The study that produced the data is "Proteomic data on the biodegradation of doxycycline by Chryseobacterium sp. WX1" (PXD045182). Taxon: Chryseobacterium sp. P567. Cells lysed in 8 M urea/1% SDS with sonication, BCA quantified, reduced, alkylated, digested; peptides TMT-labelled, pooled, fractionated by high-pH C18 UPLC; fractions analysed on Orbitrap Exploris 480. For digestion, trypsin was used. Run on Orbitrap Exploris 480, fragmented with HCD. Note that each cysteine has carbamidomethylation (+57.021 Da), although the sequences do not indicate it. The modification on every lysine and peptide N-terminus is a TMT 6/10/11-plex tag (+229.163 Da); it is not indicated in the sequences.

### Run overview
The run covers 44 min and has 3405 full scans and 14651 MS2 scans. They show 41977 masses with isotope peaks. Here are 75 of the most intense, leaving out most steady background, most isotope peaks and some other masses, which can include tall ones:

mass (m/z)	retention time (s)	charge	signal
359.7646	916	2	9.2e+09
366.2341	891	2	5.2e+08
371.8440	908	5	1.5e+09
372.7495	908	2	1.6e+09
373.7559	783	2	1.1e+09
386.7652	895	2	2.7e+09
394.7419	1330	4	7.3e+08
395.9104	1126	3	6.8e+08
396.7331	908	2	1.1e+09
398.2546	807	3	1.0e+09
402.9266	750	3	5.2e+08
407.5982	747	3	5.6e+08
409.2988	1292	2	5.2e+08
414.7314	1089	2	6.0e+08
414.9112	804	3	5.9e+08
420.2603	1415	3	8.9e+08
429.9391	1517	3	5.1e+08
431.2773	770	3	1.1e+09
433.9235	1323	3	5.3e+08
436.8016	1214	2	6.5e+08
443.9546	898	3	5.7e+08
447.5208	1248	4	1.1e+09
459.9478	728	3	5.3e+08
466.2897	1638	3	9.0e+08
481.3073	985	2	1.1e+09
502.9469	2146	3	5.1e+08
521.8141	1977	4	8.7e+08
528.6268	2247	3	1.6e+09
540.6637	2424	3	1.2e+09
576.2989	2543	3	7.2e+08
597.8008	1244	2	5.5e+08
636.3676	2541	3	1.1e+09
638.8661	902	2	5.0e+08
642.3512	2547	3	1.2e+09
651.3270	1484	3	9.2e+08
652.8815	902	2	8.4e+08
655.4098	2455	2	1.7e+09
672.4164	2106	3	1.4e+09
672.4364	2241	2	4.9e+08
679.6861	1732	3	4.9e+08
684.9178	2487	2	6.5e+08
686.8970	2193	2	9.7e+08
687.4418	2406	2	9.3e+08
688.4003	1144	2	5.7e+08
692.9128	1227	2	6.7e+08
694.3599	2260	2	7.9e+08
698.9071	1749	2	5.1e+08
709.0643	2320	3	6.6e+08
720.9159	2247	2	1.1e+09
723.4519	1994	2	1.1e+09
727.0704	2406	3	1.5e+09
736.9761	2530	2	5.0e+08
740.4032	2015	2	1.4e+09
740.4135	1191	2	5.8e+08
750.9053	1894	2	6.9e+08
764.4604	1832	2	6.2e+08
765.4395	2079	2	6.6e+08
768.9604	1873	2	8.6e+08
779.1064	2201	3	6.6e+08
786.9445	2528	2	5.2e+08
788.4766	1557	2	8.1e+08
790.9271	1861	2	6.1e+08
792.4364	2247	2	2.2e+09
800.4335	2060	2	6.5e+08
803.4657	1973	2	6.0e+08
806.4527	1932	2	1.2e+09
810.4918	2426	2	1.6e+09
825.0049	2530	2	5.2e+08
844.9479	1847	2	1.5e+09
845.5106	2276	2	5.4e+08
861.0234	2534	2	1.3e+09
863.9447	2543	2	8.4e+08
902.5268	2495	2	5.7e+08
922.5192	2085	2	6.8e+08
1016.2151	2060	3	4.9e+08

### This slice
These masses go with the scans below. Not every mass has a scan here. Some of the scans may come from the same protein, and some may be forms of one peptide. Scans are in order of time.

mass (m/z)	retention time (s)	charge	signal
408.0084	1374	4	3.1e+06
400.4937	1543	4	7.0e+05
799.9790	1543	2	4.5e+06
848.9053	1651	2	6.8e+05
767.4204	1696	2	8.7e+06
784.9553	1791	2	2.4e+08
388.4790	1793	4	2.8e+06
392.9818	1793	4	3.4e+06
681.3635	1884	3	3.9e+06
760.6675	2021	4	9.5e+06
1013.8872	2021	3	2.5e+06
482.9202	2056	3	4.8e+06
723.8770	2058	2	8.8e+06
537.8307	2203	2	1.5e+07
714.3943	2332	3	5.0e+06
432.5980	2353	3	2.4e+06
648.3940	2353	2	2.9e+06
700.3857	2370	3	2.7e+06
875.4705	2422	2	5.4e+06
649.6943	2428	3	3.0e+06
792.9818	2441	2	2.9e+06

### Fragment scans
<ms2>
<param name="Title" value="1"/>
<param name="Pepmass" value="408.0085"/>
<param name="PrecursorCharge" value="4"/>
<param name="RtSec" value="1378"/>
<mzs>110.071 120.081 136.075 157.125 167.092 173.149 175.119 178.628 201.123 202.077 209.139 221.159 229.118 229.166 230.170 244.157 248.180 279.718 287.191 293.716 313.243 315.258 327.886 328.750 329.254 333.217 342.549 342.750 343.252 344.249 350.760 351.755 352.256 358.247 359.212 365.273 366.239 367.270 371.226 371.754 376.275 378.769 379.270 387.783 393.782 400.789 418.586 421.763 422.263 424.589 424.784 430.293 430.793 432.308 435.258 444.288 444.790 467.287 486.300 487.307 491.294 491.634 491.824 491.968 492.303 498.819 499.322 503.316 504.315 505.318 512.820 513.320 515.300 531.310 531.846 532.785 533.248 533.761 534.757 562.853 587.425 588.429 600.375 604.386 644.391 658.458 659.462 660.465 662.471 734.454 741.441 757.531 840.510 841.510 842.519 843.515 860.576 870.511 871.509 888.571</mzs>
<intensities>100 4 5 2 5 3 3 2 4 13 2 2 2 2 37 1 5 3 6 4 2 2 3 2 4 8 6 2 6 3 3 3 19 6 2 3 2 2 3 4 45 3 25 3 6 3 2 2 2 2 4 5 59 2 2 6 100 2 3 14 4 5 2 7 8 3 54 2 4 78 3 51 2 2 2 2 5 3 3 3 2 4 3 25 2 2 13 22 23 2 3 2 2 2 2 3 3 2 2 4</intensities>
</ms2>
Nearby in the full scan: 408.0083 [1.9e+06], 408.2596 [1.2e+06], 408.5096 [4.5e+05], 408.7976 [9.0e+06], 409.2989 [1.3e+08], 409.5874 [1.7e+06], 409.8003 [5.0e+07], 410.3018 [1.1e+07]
Putative peptide: IKGMHVEK
Reliability: 99%
Protein: Dihydrolipoyl dehydrogenase (lpdA, A0A411DMB2, Chryseobacterium indologenes)
Annotated peaks:
H immonium: 110.071
int(VE-28): 201.123
int(VE): 229.118
intact tag: 230.170
y2-18^2: 244.157
a1: 315.258
b5^3: 342.549
b1: 343.252
b2^2: 350.760
y4^2: 371.226
y1: 376.275
b3^2: 379.270
b7^3: 418.586
b4^2: 444.790
y2-18: 487.307
b5-18^2: 504.315
y2: 505.318
b5^2: 513.320
b6^2: 562.853
y3: 604.386
y4: 741.441
b3: 757.531
a4: 860.576
b4: 888.571

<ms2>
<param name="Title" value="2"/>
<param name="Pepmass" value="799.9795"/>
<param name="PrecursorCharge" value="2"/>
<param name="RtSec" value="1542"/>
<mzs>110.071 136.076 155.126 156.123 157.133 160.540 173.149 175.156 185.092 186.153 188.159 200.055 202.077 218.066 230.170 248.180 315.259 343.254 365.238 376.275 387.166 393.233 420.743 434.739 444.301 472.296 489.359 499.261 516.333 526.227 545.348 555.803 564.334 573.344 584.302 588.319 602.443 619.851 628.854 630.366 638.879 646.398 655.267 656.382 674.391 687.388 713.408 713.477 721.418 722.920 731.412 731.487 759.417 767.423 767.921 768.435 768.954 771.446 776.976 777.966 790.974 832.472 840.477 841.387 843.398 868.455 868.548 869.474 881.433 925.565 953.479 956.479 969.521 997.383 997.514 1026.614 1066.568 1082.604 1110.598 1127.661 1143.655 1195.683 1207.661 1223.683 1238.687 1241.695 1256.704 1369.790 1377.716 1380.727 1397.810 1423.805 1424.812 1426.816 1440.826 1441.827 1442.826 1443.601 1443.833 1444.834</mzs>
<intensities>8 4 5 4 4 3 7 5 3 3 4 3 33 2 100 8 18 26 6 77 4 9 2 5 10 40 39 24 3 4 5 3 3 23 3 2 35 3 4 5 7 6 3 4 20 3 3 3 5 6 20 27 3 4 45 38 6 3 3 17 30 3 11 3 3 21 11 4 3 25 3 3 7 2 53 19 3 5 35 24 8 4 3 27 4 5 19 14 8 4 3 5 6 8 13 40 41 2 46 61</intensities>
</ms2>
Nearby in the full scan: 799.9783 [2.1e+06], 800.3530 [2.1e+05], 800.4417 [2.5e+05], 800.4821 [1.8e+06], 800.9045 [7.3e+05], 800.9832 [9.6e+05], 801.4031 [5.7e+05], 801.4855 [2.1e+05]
Putative peptide: LETTGHEIIK
Reliability: 99%
Protein: Dihydrolipoyl dehydrogenase (lpdA, A0A411DMB2, Chryseobacterium indologenes)
Annotated peaks:
H immonium: 110.071
intact tag: 230.170
a1: 315.259
b1: 343.254
y1: 376.275
b6^2: 434.739
a2: 444.301
b2: 472.296
y2: 489.359
b7^2: 499.261
a3: 545.348
b8^2: 555.803
y8^2: 564.334
b3: 573.344
y3: 602.443
y9-18^2: 619.851
y9^2: 628.854
a4: 646.398
b4-18: 656.382
b4: 674.391
b5-18: 713.408
y4-18: 713.477
b5: 731.412
y4: 731.487
p-18^2: 790.974
y5: 868.548
y6: 925.565
a7: 969.521
b7: 997.514
y7: 1026.614
a8: 1082.604
b8: 1110.598
y8: 1127.661
a9: 1195.683
b9: 1223.683
y9-18: 1238.687
y9: 1256.704

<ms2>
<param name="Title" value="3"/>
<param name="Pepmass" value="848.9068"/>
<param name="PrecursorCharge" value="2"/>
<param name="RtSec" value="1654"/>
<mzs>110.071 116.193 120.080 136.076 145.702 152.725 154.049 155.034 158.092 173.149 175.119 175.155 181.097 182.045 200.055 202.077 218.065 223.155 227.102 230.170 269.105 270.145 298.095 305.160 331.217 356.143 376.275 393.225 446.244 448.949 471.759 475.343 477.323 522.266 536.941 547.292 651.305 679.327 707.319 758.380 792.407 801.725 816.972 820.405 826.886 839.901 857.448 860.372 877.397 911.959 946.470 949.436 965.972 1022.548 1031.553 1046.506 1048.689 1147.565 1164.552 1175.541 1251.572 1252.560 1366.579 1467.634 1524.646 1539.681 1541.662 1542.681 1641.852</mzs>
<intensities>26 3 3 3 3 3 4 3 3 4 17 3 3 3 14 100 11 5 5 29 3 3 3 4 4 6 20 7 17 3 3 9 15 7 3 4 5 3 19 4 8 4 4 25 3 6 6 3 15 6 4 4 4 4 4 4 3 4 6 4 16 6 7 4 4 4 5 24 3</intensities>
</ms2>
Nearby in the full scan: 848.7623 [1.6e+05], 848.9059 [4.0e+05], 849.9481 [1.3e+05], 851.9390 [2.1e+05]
Putative peptide: TDTCIPEEEAFR
Reliability: 99%
Protein: Deoxyhypusine synthase (EU348_06370, A0A411DKD4, Chryseobacterium indologenes)
Annotated peaks:
F immonium: 120.080
y1-17: 158.092
y1: 175.119
intact tag: 230.170
y2-17: 305.160
b1: 331.217
int(PEE): 356.143
y3: 393.225
b2: 446.244
y4: 522.266
b3: 547.292
y5: 651.305
a4: 679.327
b4: 707.319
a5: 792.407
b5: 820.405
p-18^2: 839.901
y7-17: 860.372
y7: 877.397
b7: 1046.506
b8: 1175.541
y10: 1251.572
y11: 1366.579

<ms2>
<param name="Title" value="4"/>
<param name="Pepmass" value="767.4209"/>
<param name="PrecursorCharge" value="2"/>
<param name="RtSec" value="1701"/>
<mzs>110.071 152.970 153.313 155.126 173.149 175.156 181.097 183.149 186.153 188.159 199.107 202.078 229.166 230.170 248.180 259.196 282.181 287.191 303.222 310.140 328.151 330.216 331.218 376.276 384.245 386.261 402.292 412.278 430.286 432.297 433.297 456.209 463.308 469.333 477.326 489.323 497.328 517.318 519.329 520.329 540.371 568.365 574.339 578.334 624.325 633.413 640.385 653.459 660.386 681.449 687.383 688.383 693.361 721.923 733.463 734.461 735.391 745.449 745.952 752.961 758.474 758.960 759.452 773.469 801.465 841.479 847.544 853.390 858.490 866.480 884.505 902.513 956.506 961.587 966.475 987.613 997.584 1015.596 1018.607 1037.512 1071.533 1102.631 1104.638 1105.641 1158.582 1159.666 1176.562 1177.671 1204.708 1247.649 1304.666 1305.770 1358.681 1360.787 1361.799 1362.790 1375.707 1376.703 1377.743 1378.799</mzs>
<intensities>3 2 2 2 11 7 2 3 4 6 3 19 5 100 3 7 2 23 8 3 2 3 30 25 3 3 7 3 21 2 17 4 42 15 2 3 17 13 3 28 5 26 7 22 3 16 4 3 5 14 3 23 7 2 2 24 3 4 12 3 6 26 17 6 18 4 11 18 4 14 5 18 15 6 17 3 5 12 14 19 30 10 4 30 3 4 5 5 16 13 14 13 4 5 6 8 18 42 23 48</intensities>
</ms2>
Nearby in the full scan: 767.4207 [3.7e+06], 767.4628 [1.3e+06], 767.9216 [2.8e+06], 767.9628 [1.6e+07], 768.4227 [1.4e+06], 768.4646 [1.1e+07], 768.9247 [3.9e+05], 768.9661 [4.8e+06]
Putative peptide: GPIALCDDSK
Reliability: 99%
Protein: Glucose-1-phosphate thymidylyltransferase (EU348_01515, A0A411DTS6, Chryseobacterium indologenes)
Annotated peaks:
intact tag: 230.170
a1: 259.196
int(PIA): 282.181
b1: 287.191
y1: 376.276
b2: 384.245
y2: 463.308
a3: 469.333
b3: 497.328
a4: 540.371
b4: 568.365
y3: 578.334
y9^2: 624.325
b5: 681.449
y4: 693.361
b6: 841.479
y5: 853.390
b7: 956.506
y6: 966.475
y7: 1037.512
b8: 1071.533
y9: 1247.649
Probable second peptide in the scan: TVSGNLTLSGK [z=2] - b2 430.286, y2 433.297, b3 517.318, y3 520.329, b4 574.339, y4 633.413, b5 688.383, y5 734.461, b6 801.465, y6 847.544, b7 902.513, y7 961.587, b8 1015.596, y8 1018.607, b9 1102.631, y9 1105.641, y10 1204.708

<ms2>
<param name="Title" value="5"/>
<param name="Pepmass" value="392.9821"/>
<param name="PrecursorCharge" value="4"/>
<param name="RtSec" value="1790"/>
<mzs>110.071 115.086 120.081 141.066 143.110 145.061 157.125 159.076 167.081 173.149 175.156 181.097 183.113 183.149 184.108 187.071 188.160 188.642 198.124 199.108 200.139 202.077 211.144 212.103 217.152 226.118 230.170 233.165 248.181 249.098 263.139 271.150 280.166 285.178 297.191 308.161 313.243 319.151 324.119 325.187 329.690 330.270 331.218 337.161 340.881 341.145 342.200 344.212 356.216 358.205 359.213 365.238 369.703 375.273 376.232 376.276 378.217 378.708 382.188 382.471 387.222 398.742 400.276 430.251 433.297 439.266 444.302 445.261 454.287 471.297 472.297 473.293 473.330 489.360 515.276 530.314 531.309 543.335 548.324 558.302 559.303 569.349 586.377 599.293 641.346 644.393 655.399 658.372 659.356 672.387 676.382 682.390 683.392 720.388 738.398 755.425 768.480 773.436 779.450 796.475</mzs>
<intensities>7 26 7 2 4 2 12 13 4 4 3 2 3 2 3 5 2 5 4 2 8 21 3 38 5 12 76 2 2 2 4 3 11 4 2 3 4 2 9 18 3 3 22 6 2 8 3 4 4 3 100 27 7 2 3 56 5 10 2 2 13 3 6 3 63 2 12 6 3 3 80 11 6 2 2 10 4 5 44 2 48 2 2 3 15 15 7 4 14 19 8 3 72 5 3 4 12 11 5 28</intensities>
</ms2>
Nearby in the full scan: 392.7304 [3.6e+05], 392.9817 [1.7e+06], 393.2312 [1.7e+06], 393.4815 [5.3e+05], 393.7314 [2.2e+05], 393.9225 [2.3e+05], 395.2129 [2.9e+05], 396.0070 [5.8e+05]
Putative peptide: ELPNLPQDGK
Reliability: 99%
Protein: Dihydrolipoyl dehydrogenase (lpdA, A0A411DMB2, Chryseobacterium indologenes)
Annotated peaks:
int(LP-28): 183.149
int(PN-28): 184.108
y1^2: 188.642
int(PQ-28): 198.124
int(LP): 211.144
int(PN): 212.103
y2^2: 217.152
int(PQ): 226.118
intact tag: 230.170
int(LPN): 325.187
y4-18^2: 329.690
a1: 331.218
int(PQD): 341.145
b1: 359.213
y1: 376.276
y5-18^2: 378.217
y5-17^2: 378.708
y5^2: 387.222
y2: 433.297
a2: 444.302
b2-18: 454.287
b2: 472.297
y3-18: 530.314
y3: 548.324
b3: 569.349
a4: 655.399
y4-18: 658.372
y4-17: 659.356
y4: 676.382
b4: 683.392
y5-18: 755.425
a5: 768.480
y5: 773.436
b5-17: 779.450
b5: 796.475

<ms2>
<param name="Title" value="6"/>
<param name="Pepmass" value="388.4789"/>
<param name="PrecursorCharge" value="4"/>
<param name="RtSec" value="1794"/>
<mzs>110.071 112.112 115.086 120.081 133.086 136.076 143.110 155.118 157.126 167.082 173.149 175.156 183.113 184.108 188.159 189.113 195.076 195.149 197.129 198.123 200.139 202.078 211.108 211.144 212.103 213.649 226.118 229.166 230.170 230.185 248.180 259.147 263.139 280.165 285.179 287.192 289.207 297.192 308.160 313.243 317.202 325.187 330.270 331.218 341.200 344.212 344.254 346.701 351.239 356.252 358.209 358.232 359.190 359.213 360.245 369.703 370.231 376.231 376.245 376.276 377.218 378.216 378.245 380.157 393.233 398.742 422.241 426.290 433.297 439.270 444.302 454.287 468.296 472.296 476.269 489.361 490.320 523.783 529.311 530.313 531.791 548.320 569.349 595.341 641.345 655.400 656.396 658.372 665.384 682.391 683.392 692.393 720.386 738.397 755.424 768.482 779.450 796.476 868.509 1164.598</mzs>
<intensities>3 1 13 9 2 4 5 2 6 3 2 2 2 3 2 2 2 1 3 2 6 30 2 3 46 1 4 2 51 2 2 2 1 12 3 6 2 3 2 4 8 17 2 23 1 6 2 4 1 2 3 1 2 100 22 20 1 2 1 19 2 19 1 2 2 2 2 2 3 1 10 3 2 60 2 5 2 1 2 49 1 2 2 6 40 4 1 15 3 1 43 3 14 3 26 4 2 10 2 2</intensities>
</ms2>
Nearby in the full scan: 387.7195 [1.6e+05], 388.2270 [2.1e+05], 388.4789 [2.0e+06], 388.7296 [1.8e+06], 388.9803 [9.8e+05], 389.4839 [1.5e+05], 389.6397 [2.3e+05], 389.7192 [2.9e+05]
Compared with scan 5, this peptide measures about 18.01 Da lighter. Recurring here: scan 5's b1, b2, b3, b4, b5, y1 and y2. Moved by the same mass, divided by the ion's charge: scan 5's y3 to 530.313, y4 to 658.372, y5 to 755.424, y5^2 to 378.216.
Putative peptide: ELPNLPQD[-18.0106]GK
Reliability: 90%
Protein: Dihydrolipoyl dehydrogenase (lpdA, A0A411DMB2, Chryseobacterium indologenes)
Annotated peaks:
int(PN-28): 184.108
int(PQ-28): 198.123
int(LP): 211.144
int(PN): 212.103
int(PQ): 226.118
intact tag: 230.170
int(LPN): 325.187
a1: 331.218
b1: 359.213
y5-17^2: 369.703
y1: 376.276
y5^2: 378.216
int(PQD[-18.0106]G): 380.157
int(PNLP): 422.241
y2: 433.297
a2: 444.302
b2-18: 454.287
b2: 472.296
y3: 530.313
y8-17^2: 531.791
b3: 569.349
y4-17: 641.345
a4: 655.400
y4: 658.372
b4-18: 665.384
b4: 683.392
y5-17: 738.397
y5: 755.424
a5: 768.482
b5-17: 779.450
b5: 796.476
y6: 868.509

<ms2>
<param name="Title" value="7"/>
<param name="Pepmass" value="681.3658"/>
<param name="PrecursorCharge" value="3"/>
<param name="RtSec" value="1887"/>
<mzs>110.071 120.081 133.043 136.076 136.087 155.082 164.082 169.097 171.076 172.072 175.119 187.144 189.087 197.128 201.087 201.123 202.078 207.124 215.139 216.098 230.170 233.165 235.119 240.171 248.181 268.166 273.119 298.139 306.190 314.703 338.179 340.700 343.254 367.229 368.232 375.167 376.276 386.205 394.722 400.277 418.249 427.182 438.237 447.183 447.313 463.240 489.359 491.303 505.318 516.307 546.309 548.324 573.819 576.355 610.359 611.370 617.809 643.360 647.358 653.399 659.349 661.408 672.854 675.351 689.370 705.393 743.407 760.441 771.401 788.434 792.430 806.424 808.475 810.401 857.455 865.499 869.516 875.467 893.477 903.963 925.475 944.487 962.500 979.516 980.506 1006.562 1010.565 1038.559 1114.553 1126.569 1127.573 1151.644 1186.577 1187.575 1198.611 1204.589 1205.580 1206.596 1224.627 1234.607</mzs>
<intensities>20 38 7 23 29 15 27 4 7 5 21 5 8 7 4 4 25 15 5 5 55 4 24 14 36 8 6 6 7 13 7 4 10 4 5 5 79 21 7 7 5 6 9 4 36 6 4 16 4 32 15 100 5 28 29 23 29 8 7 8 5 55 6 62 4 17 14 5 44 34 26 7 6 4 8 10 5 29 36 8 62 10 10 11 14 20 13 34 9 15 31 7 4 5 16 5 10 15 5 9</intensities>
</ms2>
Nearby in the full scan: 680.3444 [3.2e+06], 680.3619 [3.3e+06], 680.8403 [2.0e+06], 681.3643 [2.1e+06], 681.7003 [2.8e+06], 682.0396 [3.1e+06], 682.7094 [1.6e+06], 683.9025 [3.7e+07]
Putative peptide: TSQELSSTNGFLGDK
Reliability: 99%
Protein: Glucose-1-phosphate thymidylyltransferase (EU348_01515, A0A411DTS6, Chryseobacterium indologenes)
Annotated peaks:
F immonium: 120.081
intact tag: 230.170
int(TNG): 273.119
y1: 376.276
b2: 418.249
y2: 491.303
b3: 546.309
y3: 548.324
a4: 647.358
y4: 661.408
b4: 675.351
a5: 760.441
b5-17: 771.401
b5: 788.434
y5: 808.475
b6-18: 857.455
y6: 865.499
b6: 875.467
b7-18: 944.487
b7: 962.500
b10: 1234.607

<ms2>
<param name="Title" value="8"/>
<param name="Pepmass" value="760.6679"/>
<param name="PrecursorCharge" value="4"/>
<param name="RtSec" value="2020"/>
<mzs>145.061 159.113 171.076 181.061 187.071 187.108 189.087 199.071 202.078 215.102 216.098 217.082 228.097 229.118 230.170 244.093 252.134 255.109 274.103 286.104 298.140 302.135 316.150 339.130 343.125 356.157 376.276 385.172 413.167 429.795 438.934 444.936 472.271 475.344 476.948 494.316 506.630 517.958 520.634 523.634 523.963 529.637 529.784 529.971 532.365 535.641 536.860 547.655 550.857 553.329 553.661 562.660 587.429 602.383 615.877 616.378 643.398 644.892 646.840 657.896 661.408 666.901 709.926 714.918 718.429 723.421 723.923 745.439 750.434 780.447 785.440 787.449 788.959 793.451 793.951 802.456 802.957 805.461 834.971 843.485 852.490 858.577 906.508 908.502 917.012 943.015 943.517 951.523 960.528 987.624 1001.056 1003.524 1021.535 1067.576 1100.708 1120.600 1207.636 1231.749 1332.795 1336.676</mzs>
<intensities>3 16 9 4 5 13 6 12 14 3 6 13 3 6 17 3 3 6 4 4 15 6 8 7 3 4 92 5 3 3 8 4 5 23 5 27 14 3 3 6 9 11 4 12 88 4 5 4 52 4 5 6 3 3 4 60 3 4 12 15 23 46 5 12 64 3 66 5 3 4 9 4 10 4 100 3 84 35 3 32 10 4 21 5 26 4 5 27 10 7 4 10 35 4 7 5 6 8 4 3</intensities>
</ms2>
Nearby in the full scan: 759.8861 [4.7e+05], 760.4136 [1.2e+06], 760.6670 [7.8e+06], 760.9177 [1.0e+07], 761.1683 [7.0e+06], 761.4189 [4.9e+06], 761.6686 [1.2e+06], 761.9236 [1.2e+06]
Putative peptide: KTGIEIMTNASVESVDTSGEGVK
Reliability: 99%
Protein: Dihydrolipoyl dehydrogenase (lpdA, A0A411DMB2, Chryseobacterium indologenes)
Annotated peaks:
int(SG): 145.061
int(SV-28): 159.113
int(TS-18): 171.076
int(GE): 187.071
int(SV): 187.108
int(TS): 189.087
int(ES-18): 199.071
int(VD): 215.102
int(TN): 216.098
int(ES): 217.082
int(VE): 229.118
intact tag: 230.170
int(GEG): 244.093
int(SGE): 274.103
int(SVE-18): 298.140
int(SVD): 302.135
int(SVE): 316.150
y1: 376.276
b4^2: 429.795
y2: 475.344
b5^2: 494.316
y3: 532.365
b6^2: 550.857
b1: 587.429
b7^2: 616.378
y4-18: 643.398
b8-18^2: 657.896
y4: 661.408
b8^2: 666.901
b9-18^2: 714.918
y5: 718.429
b9^2: 723.923
b10-18^2: 750.434
y6-18: 787.449
b11-18^2: 793.951
b11^2: 802.957
y6: 805.461
b12-18^2: 843.485
b12^2: 852.490
b4: 858.577
y7: 906.508
b13-17^2: 908.502
b13^2: 917.012
b14-18^2: 951.523
b14^2: 960.528
b5: 987.624
b15-18^2: 1001.056
y8-18: 1003.524
y8: 1021.535
b16^2: 1067.576
b6: 1100.708
y9: 1120.600
y10: 1207.636
b7: 1231.749
b8: 1332.795
y11: 1336.676

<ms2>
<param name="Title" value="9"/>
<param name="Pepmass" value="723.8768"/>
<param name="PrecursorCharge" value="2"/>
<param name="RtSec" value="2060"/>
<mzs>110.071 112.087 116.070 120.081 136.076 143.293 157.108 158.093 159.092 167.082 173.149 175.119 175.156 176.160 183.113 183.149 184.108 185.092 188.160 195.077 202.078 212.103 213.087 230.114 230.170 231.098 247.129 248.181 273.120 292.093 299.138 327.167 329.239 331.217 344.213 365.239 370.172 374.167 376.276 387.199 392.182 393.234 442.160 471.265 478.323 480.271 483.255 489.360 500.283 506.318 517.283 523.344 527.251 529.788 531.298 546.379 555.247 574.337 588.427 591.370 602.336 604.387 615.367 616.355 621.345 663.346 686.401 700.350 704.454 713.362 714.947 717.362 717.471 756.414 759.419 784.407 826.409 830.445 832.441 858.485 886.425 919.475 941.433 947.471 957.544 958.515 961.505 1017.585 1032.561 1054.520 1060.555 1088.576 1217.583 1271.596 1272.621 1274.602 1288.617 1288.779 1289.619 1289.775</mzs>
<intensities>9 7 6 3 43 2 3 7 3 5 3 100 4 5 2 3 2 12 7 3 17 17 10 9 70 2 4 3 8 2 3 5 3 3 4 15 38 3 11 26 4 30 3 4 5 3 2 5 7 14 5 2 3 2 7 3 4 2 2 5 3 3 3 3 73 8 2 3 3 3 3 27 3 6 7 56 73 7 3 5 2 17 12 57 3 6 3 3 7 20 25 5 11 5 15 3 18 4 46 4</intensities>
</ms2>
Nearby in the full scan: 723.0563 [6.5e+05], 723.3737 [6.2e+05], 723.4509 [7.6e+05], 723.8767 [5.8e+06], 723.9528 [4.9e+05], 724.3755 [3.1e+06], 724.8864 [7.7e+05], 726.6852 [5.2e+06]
Putative peptide: YLDYYIPDR
Reliability: 99%
Protein: Single-stranded-DNA-specific exonuclease RecJ (recJ, A0A1Z3W7H8, Chryseobacterium indologenes)
Annotated peaks:
R-17 immonium: 112.087
Y immonium: 136.076
y1-18: 157.108
y1-17: 158.093
y1: 175.119
int(PD-28): 185.092
int(PD): 213.087
intact tag: 230.170
y2-17: 273.120
a1: 365.239
y3-17: 370.172
y3: 387.199
int(LDY): 392.182
b1: 393.234
int(DYY): 442.160
a2: 478.323
y4-17: 483.255
y4: 500.283
b2: 506.318
int(LDYY): 555.247
b3: 621.345
y5: 663.346
a4: 756.414
b4: 784.407
y6: 826.409
a5: 919.475
y7: 941.433
b5: 947.471
a6: 1032.561
y8: 1054.520
b6: 1060.555
Probable second peptide in the scan: TGEVIEVIK [z=2] - y1 376.276, y2 489.360, b3 517.283, y3 588.427, b4 616.355, y4 717.471, b7 957.544

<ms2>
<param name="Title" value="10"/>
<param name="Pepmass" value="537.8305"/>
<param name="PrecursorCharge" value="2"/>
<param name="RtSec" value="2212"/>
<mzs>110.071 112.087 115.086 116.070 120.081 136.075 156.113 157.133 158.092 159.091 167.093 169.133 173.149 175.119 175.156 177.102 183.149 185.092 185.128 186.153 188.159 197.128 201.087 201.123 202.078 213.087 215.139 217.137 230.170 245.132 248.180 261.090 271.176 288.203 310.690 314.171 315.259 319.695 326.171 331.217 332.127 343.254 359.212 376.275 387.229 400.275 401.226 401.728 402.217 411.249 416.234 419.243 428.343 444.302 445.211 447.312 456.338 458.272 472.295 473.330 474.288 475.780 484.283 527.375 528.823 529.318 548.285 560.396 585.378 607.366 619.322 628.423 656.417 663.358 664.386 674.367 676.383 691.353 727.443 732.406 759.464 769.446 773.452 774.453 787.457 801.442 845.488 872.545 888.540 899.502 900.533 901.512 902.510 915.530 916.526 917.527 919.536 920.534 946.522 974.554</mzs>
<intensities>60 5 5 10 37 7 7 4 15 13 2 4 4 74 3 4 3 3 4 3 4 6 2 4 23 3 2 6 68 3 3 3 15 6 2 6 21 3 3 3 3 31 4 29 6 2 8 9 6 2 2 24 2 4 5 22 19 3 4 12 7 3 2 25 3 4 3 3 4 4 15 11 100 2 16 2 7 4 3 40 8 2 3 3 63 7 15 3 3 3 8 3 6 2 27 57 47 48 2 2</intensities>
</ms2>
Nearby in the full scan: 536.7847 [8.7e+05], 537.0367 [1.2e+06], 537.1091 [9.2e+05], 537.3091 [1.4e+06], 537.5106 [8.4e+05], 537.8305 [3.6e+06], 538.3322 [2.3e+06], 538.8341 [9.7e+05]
Putative peptide: ILAEMIR
Reliability: 99%
Protein: Deoxyhypusine synthase (EU348_06370, A0A411DKD4, Chryseobacterium indologenes)
Annotated peaks:
R-17 immonium: 112.087
y1-17: 158.092
y1: 175.119
intact tag: 230.170
y2-17: 271.176
y2: 288.203
int(LAE): 314.171
a1: 315.259
int(AEM): 332.127
b1: 343.254
y3-17: 402.217
y3: 419.243
a2: 428.343
int(LAEM): 445.211
b2: 456.338
b3: 527.375
p-18^2: 528.823
p-17^2: 529.318
y4: 548.285
y5: 619.322
a4: 628.423
b4: 656.417
y6: 732.406
a5: 759.464
b5-18: 769.446
b5: 787.457
a6: 872.545
b6: 900.533
Probable second peptide in the scan: TLYGHIPLASGHGAVVGFDLAK [z=5] - y1 376.275, b2 444.302, y2 447.312, y3 560.396, b3 607.366, b4 664.386, b5 801.442

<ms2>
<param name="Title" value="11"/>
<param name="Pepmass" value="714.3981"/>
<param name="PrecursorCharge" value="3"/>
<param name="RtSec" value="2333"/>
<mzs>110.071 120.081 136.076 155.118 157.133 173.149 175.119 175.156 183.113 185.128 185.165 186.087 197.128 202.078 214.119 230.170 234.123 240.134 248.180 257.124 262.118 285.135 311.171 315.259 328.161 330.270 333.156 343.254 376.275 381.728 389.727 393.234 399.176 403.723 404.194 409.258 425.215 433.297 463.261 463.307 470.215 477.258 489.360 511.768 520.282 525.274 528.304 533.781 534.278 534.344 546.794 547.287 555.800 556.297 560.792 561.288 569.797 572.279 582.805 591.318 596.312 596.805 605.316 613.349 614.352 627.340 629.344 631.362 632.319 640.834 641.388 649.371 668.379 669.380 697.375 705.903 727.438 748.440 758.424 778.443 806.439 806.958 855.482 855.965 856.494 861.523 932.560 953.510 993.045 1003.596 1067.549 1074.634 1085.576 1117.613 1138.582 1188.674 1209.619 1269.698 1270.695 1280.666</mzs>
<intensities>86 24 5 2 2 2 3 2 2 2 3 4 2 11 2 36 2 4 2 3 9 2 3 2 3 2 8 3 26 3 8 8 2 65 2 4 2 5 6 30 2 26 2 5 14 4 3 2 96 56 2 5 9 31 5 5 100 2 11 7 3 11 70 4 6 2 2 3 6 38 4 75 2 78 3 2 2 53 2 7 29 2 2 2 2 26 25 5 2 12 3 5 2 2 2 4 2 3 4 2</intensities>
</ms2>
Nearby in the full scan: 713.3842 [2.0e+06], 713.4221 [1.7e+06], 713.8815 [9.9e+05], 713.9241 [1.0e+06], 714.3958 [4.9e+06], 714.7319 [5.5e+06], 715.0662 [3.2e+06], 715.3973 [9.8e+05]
Putative peptide: YYLHFNAAALVDASK
Reliability: 99%
Protein: Deoxyhypusine synthase (EU348_06370, A0A411DKD4, Chryseobacterium indologenes)
Annotated peaks:
H immonium: 110.071
F immonium: 120.081
Y immonium: 136.076
int(AL-28): 157.133
int(AL): 185.128
int(NA): 186.087
int(AAA): 214.119
intact tag: 230.170
int(FN-28): 234.123
int(NAA): 257.124
int(FN): 262.118
int(HF): 285.135
int(NAAA): 328.161
int(FNA): 333.156
y1: 376.275
b1: 393.234
int(HFN): 399.176
b4^2: 403.723
int(FNAA): 404.194
y2: 463.307
int(HFNA): 470.215
b5^2: 477.258
b6-18^2: 525.274
a2: 528.304
b6^2: 534.278
y3: 534.344
b2: 556.297
b7-18^2: 560.792
b7-17^2: 561.288
b7^2: 569.797
b8-18^2: 596.312
b8-17^2: 596.805
b8^2: 605.316
y4-18: 631.362
b9-17^2: 632.319
b9^2: 640.834
a3: 641.388
y4: 649.371
y11^2: 668.379
b3: 669.380
b10^2: 697.375
y5: 748.440
a4: 778.443
b4: 806.439
y6: 861.523
y7: 932.560
b5: 953.510
y8: 1003.596
b6: 1067.549
y9: 1074.634
b7: 1138.582
y10: 1188.674
b8: 1209.619
b9: 1280.666

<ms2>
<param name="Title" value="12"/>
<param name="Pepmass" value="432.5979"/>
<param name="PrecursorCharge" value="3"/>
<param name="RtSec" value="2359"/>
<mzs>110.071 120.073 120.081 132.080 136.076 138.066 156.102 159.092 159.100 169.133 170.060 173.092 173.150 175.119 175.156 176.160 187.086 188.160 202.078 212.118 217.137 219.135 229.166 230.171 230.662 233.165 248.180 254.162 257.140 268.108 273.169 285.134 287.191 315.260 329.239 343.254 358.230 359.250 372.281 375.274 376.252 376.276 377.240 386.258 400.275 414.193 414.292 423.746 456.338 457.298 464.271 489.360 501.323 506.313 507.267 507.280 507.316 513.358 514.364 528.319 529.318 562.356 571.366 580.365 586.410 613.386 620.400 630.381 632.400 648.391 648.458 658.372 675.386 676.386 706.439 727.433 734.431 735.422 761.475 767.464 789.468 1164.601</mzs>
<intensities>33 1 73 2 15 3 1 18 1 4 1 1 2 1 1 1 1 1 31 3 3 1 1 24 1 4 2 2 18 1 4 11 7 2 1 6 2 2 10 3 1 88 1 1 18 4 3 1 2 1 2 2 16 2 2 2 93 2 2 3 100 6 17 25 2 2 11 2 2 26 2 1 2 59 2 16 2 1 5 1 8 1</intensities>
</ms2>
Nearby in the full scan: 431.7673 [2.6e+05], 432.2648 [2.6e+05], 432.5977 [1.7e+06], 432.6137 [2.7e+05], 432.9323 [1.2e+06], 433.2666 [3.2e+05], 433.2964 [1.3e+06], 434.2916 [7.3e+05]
Putative peptide: GIEFLMK
Reliability: 98%
Protein: Dihydrolipoyl dehydrogenase (lpdA, A0A411DMB2, Chryseobacterium indologenes)
Annotated peaks:
F immonium: 120.081
intact tag: 230.171
y2^2: 254.162
b1: 287.191
y1-17: 359.250
a2: 372.281
y1: 376.276
b2: 400.275
a3: 501.323
y2: 507.316
b3: 529.318
y3: 620.400
p^2: 648.391
b4-18: 658.372
b4: 676.386
a5: 761.475
y4: 767.464
b5: 789.468

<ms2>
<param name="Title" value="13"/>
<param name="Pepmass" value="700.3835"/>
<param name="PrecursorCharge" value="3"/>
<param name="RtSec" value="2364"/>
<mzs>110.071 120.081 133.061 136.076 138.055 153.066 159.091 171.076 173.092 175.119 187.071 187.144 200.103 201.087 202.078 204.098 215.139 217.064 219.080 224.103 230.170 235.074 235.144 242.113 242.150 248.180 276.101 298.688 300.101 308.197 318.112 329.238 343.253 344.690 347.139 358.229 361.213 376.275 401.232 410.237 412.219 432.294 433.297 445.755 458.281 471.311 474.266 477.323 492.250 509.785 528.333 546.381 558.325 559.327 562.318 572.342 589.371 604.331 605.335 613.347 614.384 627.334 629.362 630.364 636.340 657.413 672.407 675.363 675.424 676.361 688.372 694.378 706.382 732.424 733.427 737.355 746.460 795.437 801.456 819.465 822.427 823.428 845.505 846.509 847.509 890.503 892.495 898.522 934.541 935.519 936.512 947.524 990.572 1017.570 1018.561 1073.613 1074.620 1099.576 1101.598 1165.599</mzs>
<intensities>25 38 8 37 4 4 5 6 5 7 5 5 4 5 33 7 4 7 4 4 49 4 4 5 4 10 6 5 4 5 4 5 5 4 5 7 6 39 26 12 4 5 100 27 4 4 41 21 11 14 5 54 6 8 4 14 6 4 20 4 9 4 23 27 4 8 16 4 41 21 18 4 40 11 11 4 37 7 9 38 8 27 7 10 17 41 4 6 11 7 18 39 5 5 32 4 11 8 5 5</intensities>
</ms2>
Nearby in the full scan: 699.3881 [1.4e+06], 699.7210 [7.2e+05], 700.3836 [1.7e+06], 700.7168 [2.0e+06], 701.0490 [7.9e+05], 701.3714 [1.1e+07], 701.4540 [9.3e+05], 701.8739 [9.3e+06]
Putative peptide: MMITLAGAM[+15.9949]STAELGK
Reliability: 99%
Protein: Deoxyhypusine synthase (EU348_06370, A0A411DKD4, Chryseobacterium indologenes)
Annotated peaks:
int(TA): 173.092
int(IT-28): 187.144
int(AGA): 200.103
int(AE): 201.087
int(IT): 215.139
int(M[+15.9949]S-18): 217.064
int(AM[+15.9949]): 219.080
intact tag: 230.170
int(M[+15.9949]S): 235.074
int(LAG): 242.150
int(GAM[+15.9949]): 276.101
int(AGAM[+15.9949]): 347.139
b1: 361.213
y1: 376.275
y2: 433.297
b2: 492.250
y3: 546.381
b3: 605.335
y4-18: 657.413
y4: 675.424
b4-18: 688.372
p-18^3: 694.378
b4: 706.382
y5: 746.460
y14-18^2: 795.437
b5-18: 801.456
b5: 819.465
y6: 847.509
b6: 890.503
y7: 934.541
b7: 947.524
a8: 990.572
y8-64: 1017.570
b8: 1018.561
b9-64: 1101.598
b9: 1165.599
Probable second peptide in the scan: QLGFGLLDMNYHTK [z=3] - b2 471.311, y2 477.323, b3 528.333, y3 614.384, b5 732.424, b6 845.505, b8 1073.613

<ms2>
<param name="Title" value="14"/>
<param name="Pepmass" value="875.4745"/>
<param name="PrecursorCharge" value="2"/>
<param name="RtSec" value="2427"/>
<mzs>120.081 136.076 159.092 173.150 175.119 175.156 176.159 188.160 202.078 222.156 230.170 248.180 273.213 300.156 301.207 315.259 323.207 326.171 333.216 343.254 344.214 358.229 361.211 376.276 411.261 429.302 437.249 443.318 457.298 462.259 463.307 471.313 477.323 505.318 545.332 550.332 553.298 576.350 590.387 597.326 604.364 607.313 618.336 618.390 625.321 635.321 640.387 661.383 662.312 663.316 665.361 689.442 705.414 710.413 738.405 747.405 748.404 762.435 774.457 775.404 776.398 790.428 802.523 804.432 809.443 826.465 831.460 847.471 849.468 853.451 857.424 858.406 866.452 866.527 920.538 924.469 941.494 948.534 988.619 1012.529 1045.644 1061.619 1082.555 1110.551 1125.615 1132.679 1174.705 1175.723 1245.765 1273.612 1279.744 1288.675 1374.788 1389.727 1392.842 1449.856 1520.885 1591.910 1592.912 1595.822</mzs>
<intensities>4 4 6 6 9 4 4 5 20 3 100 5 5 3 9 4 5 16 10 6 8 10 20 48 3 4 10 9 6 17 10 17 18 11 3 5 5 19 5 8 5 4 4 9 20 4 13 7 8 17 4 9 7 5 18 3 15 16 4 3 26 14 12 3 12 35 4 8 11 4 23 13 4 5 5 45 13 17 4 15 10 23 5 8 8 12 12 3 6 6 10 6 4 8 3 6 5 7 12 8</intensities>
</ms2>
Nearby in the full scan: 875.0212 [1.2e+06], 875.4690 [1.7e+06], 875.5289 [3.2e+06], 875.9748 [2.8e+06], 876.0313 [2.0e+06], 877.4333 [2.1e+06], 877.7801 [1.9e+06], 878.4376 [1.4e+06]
Putative peptide: MTYLADWYTK
Reliability: 90%
Protein: Deoxyhypusine synthase (EU348_06370, A0A411DKD4, Chryseobacterium indologenes)
Annotated peaks:
Y immonium: 136.076
W immonium: 159.092
intact tag: 230.170
int(LAD): 300.156
a1: 333.216
b1: 361.211
y1: 376.276
b2: 462.259
y2: 477.323
a3: 597.326
b3-18: 607.313
b3: 625.321
y3: 640.387
a4: 710.413
b4: 738.405
b5: 809.443
y4: 826.465
b6: 924.469
y5: 941.494
y6: 1012.529
a7: 1082.555
b7: 1110.551
y7: 1125.615
b8: 1273.612
y8: 1288.675
y9: 1389.727

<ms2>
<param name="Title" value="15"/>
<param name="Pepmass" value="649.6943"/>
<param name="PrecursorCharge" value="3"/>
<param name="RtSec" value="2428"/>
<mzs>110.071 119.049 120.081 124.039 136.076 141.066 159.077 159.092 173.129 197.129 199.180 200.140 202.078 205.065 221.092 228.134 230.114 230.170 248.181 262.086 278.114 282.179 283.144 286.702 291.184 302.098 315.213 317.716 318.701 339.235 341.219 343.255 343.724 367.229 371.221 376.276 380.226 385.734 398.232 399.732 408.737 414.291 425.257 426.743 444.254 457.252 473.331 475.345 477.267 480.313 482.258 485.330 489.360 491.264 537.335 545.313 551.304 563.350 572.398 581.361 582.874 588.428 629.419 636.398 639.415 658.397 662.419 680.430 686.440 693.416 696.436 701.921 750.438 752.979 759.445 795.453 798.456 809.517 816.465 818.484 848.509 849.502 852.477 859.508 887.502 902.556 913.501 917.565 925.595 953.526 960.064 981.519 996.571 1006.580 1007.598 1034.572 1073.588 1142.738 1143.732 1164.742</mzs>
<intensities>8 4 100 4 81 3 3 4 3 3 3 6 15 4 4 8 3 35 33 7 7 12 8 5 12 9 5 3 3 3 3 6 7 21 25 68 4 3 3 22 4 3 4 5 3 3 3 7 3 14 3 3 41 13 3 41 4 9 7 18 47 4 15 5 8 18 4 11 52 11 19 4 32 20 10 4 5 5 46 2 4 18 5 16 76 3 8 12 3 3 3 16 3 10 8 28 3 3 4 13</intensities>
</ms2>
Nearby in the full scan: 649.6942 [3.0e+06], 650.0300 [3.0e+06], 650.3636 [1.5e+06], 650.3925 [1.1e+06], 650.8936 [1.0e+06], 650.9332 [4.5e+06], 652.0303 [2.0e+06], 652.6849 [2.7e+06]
Putative peptide: LSDITGAFYGGM[+15.9949]LK
Reliability: 99%
Protein: Uncharacterized protein (EU348_03465, A0A411DIS4, Chryseobacterium indologenes)
Annotated peaks:
F immonium: 120.081
Y immonium: 136.076
int(TG-18): 141.066
int(TG): 159.077
int(GM[+15.9949]): 205.065
int(YG): 221.092
int(TGA): 230.114
intact tag: 230.170
int(GGM[+15.9949]): 262.086
int(YGG): 278.114
y3-64^2: 286.702
y3^2: 318.701
b1: 343.255
y1: 376.276
y6-64^2: 425.257
y6^2: 457.252
y2: 489.360
b3: 545.313
y3-64: 572.398
y4-64: 629.419
y3: 636.398
b4: 658.397
y5-64: 686.440
y4: 693.416
y5: 750.438
b5: 759.445
b6-18: 798.456
b6: 816.465
y6-64: 849.502
a7: 859.508
b7: 887.502
y6: 913.501
y7-64: 996.571
a8: 1006.580
b8: 1034.572

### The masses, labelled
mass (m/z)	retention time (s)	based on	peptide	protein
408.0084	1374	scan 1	IKGMHVEK	lpdA
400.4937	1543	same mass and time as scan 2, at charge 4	LETTGHEIIK	lpdA
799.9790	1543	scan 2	LETTGHEIIK	lpdA
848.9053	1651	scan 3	TDTCIPEEEAFR	Deoxyhypusine synthase (A0A411DKD4)
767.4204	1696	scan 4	GPIALCDDSK	Glucose-1-phosphate thymidylyltransferase (A0A411DTS6)
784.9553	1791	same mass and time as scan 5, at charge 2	ELPNLPQDGK	lpdA
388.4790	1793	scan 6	ELPNLPQD[-18.0106]GK	lpdA
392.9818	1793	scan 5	ELPNLPQDGK	lpdA
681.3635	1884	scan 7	TSQELSSTNGFLGDK	Glucose-1-phosphate thymidylyltransferase (A0A411DTS6)
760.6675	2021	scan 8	KTGIEIMTNASVESVDTSGEGVK	lpdA
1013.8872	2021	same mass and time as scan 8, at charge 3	KTGIEIMTNASVESVDTSGEGVK	lpdA
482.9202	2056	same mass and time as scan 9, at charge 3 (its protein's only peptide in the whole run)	YLDYYIPDR	recJ (rests on one peptide)
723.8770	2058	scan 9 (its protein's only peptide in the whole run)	YLDYYIPDR	recJ (rests on one peptide)
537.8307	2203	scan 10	ILAEMIR	Deoxyhypusine synthase (A0A411DKD4)
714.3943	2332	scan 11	YYLHFNAAALVDASK	Deoxyhypusine synthase (A0A411DKD4)
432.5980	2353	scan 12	GIEFLMK	lpdA
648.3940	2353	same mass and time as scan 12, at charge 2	GIEFLMK	lpdA
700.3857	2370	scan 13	MMITLAGAM[+15.9949]STAELGK	Deoxyhypusine synthase (A0A411DKD4)
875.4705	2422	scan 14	MTYLADWYTK	Deoxyhypusine synthase (A0A411DKD4)
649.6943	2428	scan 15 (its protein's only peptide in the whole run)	LSDITGAFYGGM[+15.9949]LK	Uncharacterized protein (A0A411DIS4) (rests on one peptide)
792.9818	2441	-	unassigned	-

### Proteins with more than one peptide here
- Scans 1, 2, 5, 6, 8 and 12: 5 peptides of Dihydrolipoyl dehydrogenase (lpdA, A0A411DMB2, Chryseobacterium indologenes). These scans cover residues 95-101, 147-156, 224-246, 330-337 and 427-436 of its 462 residues.
- Scans 3, 10, 11, 13 and 14: 5 peptides of Deoxyhypusine synthase (EU348_06370, A0A411DKD4, Chryseobacterium indologenes). These scans cover residues 12-26, 38-60, 113-124 and 217-226 of its 324 residues.
- Scans 4 and 7: 2 peptides of Glucose-1-phosphate thymidylyltransferase (EU348_01515, A0A411DTS6, Chryseobacterium indologenes). These scans cover residues 152-166 and 205-214 of its 386 residues.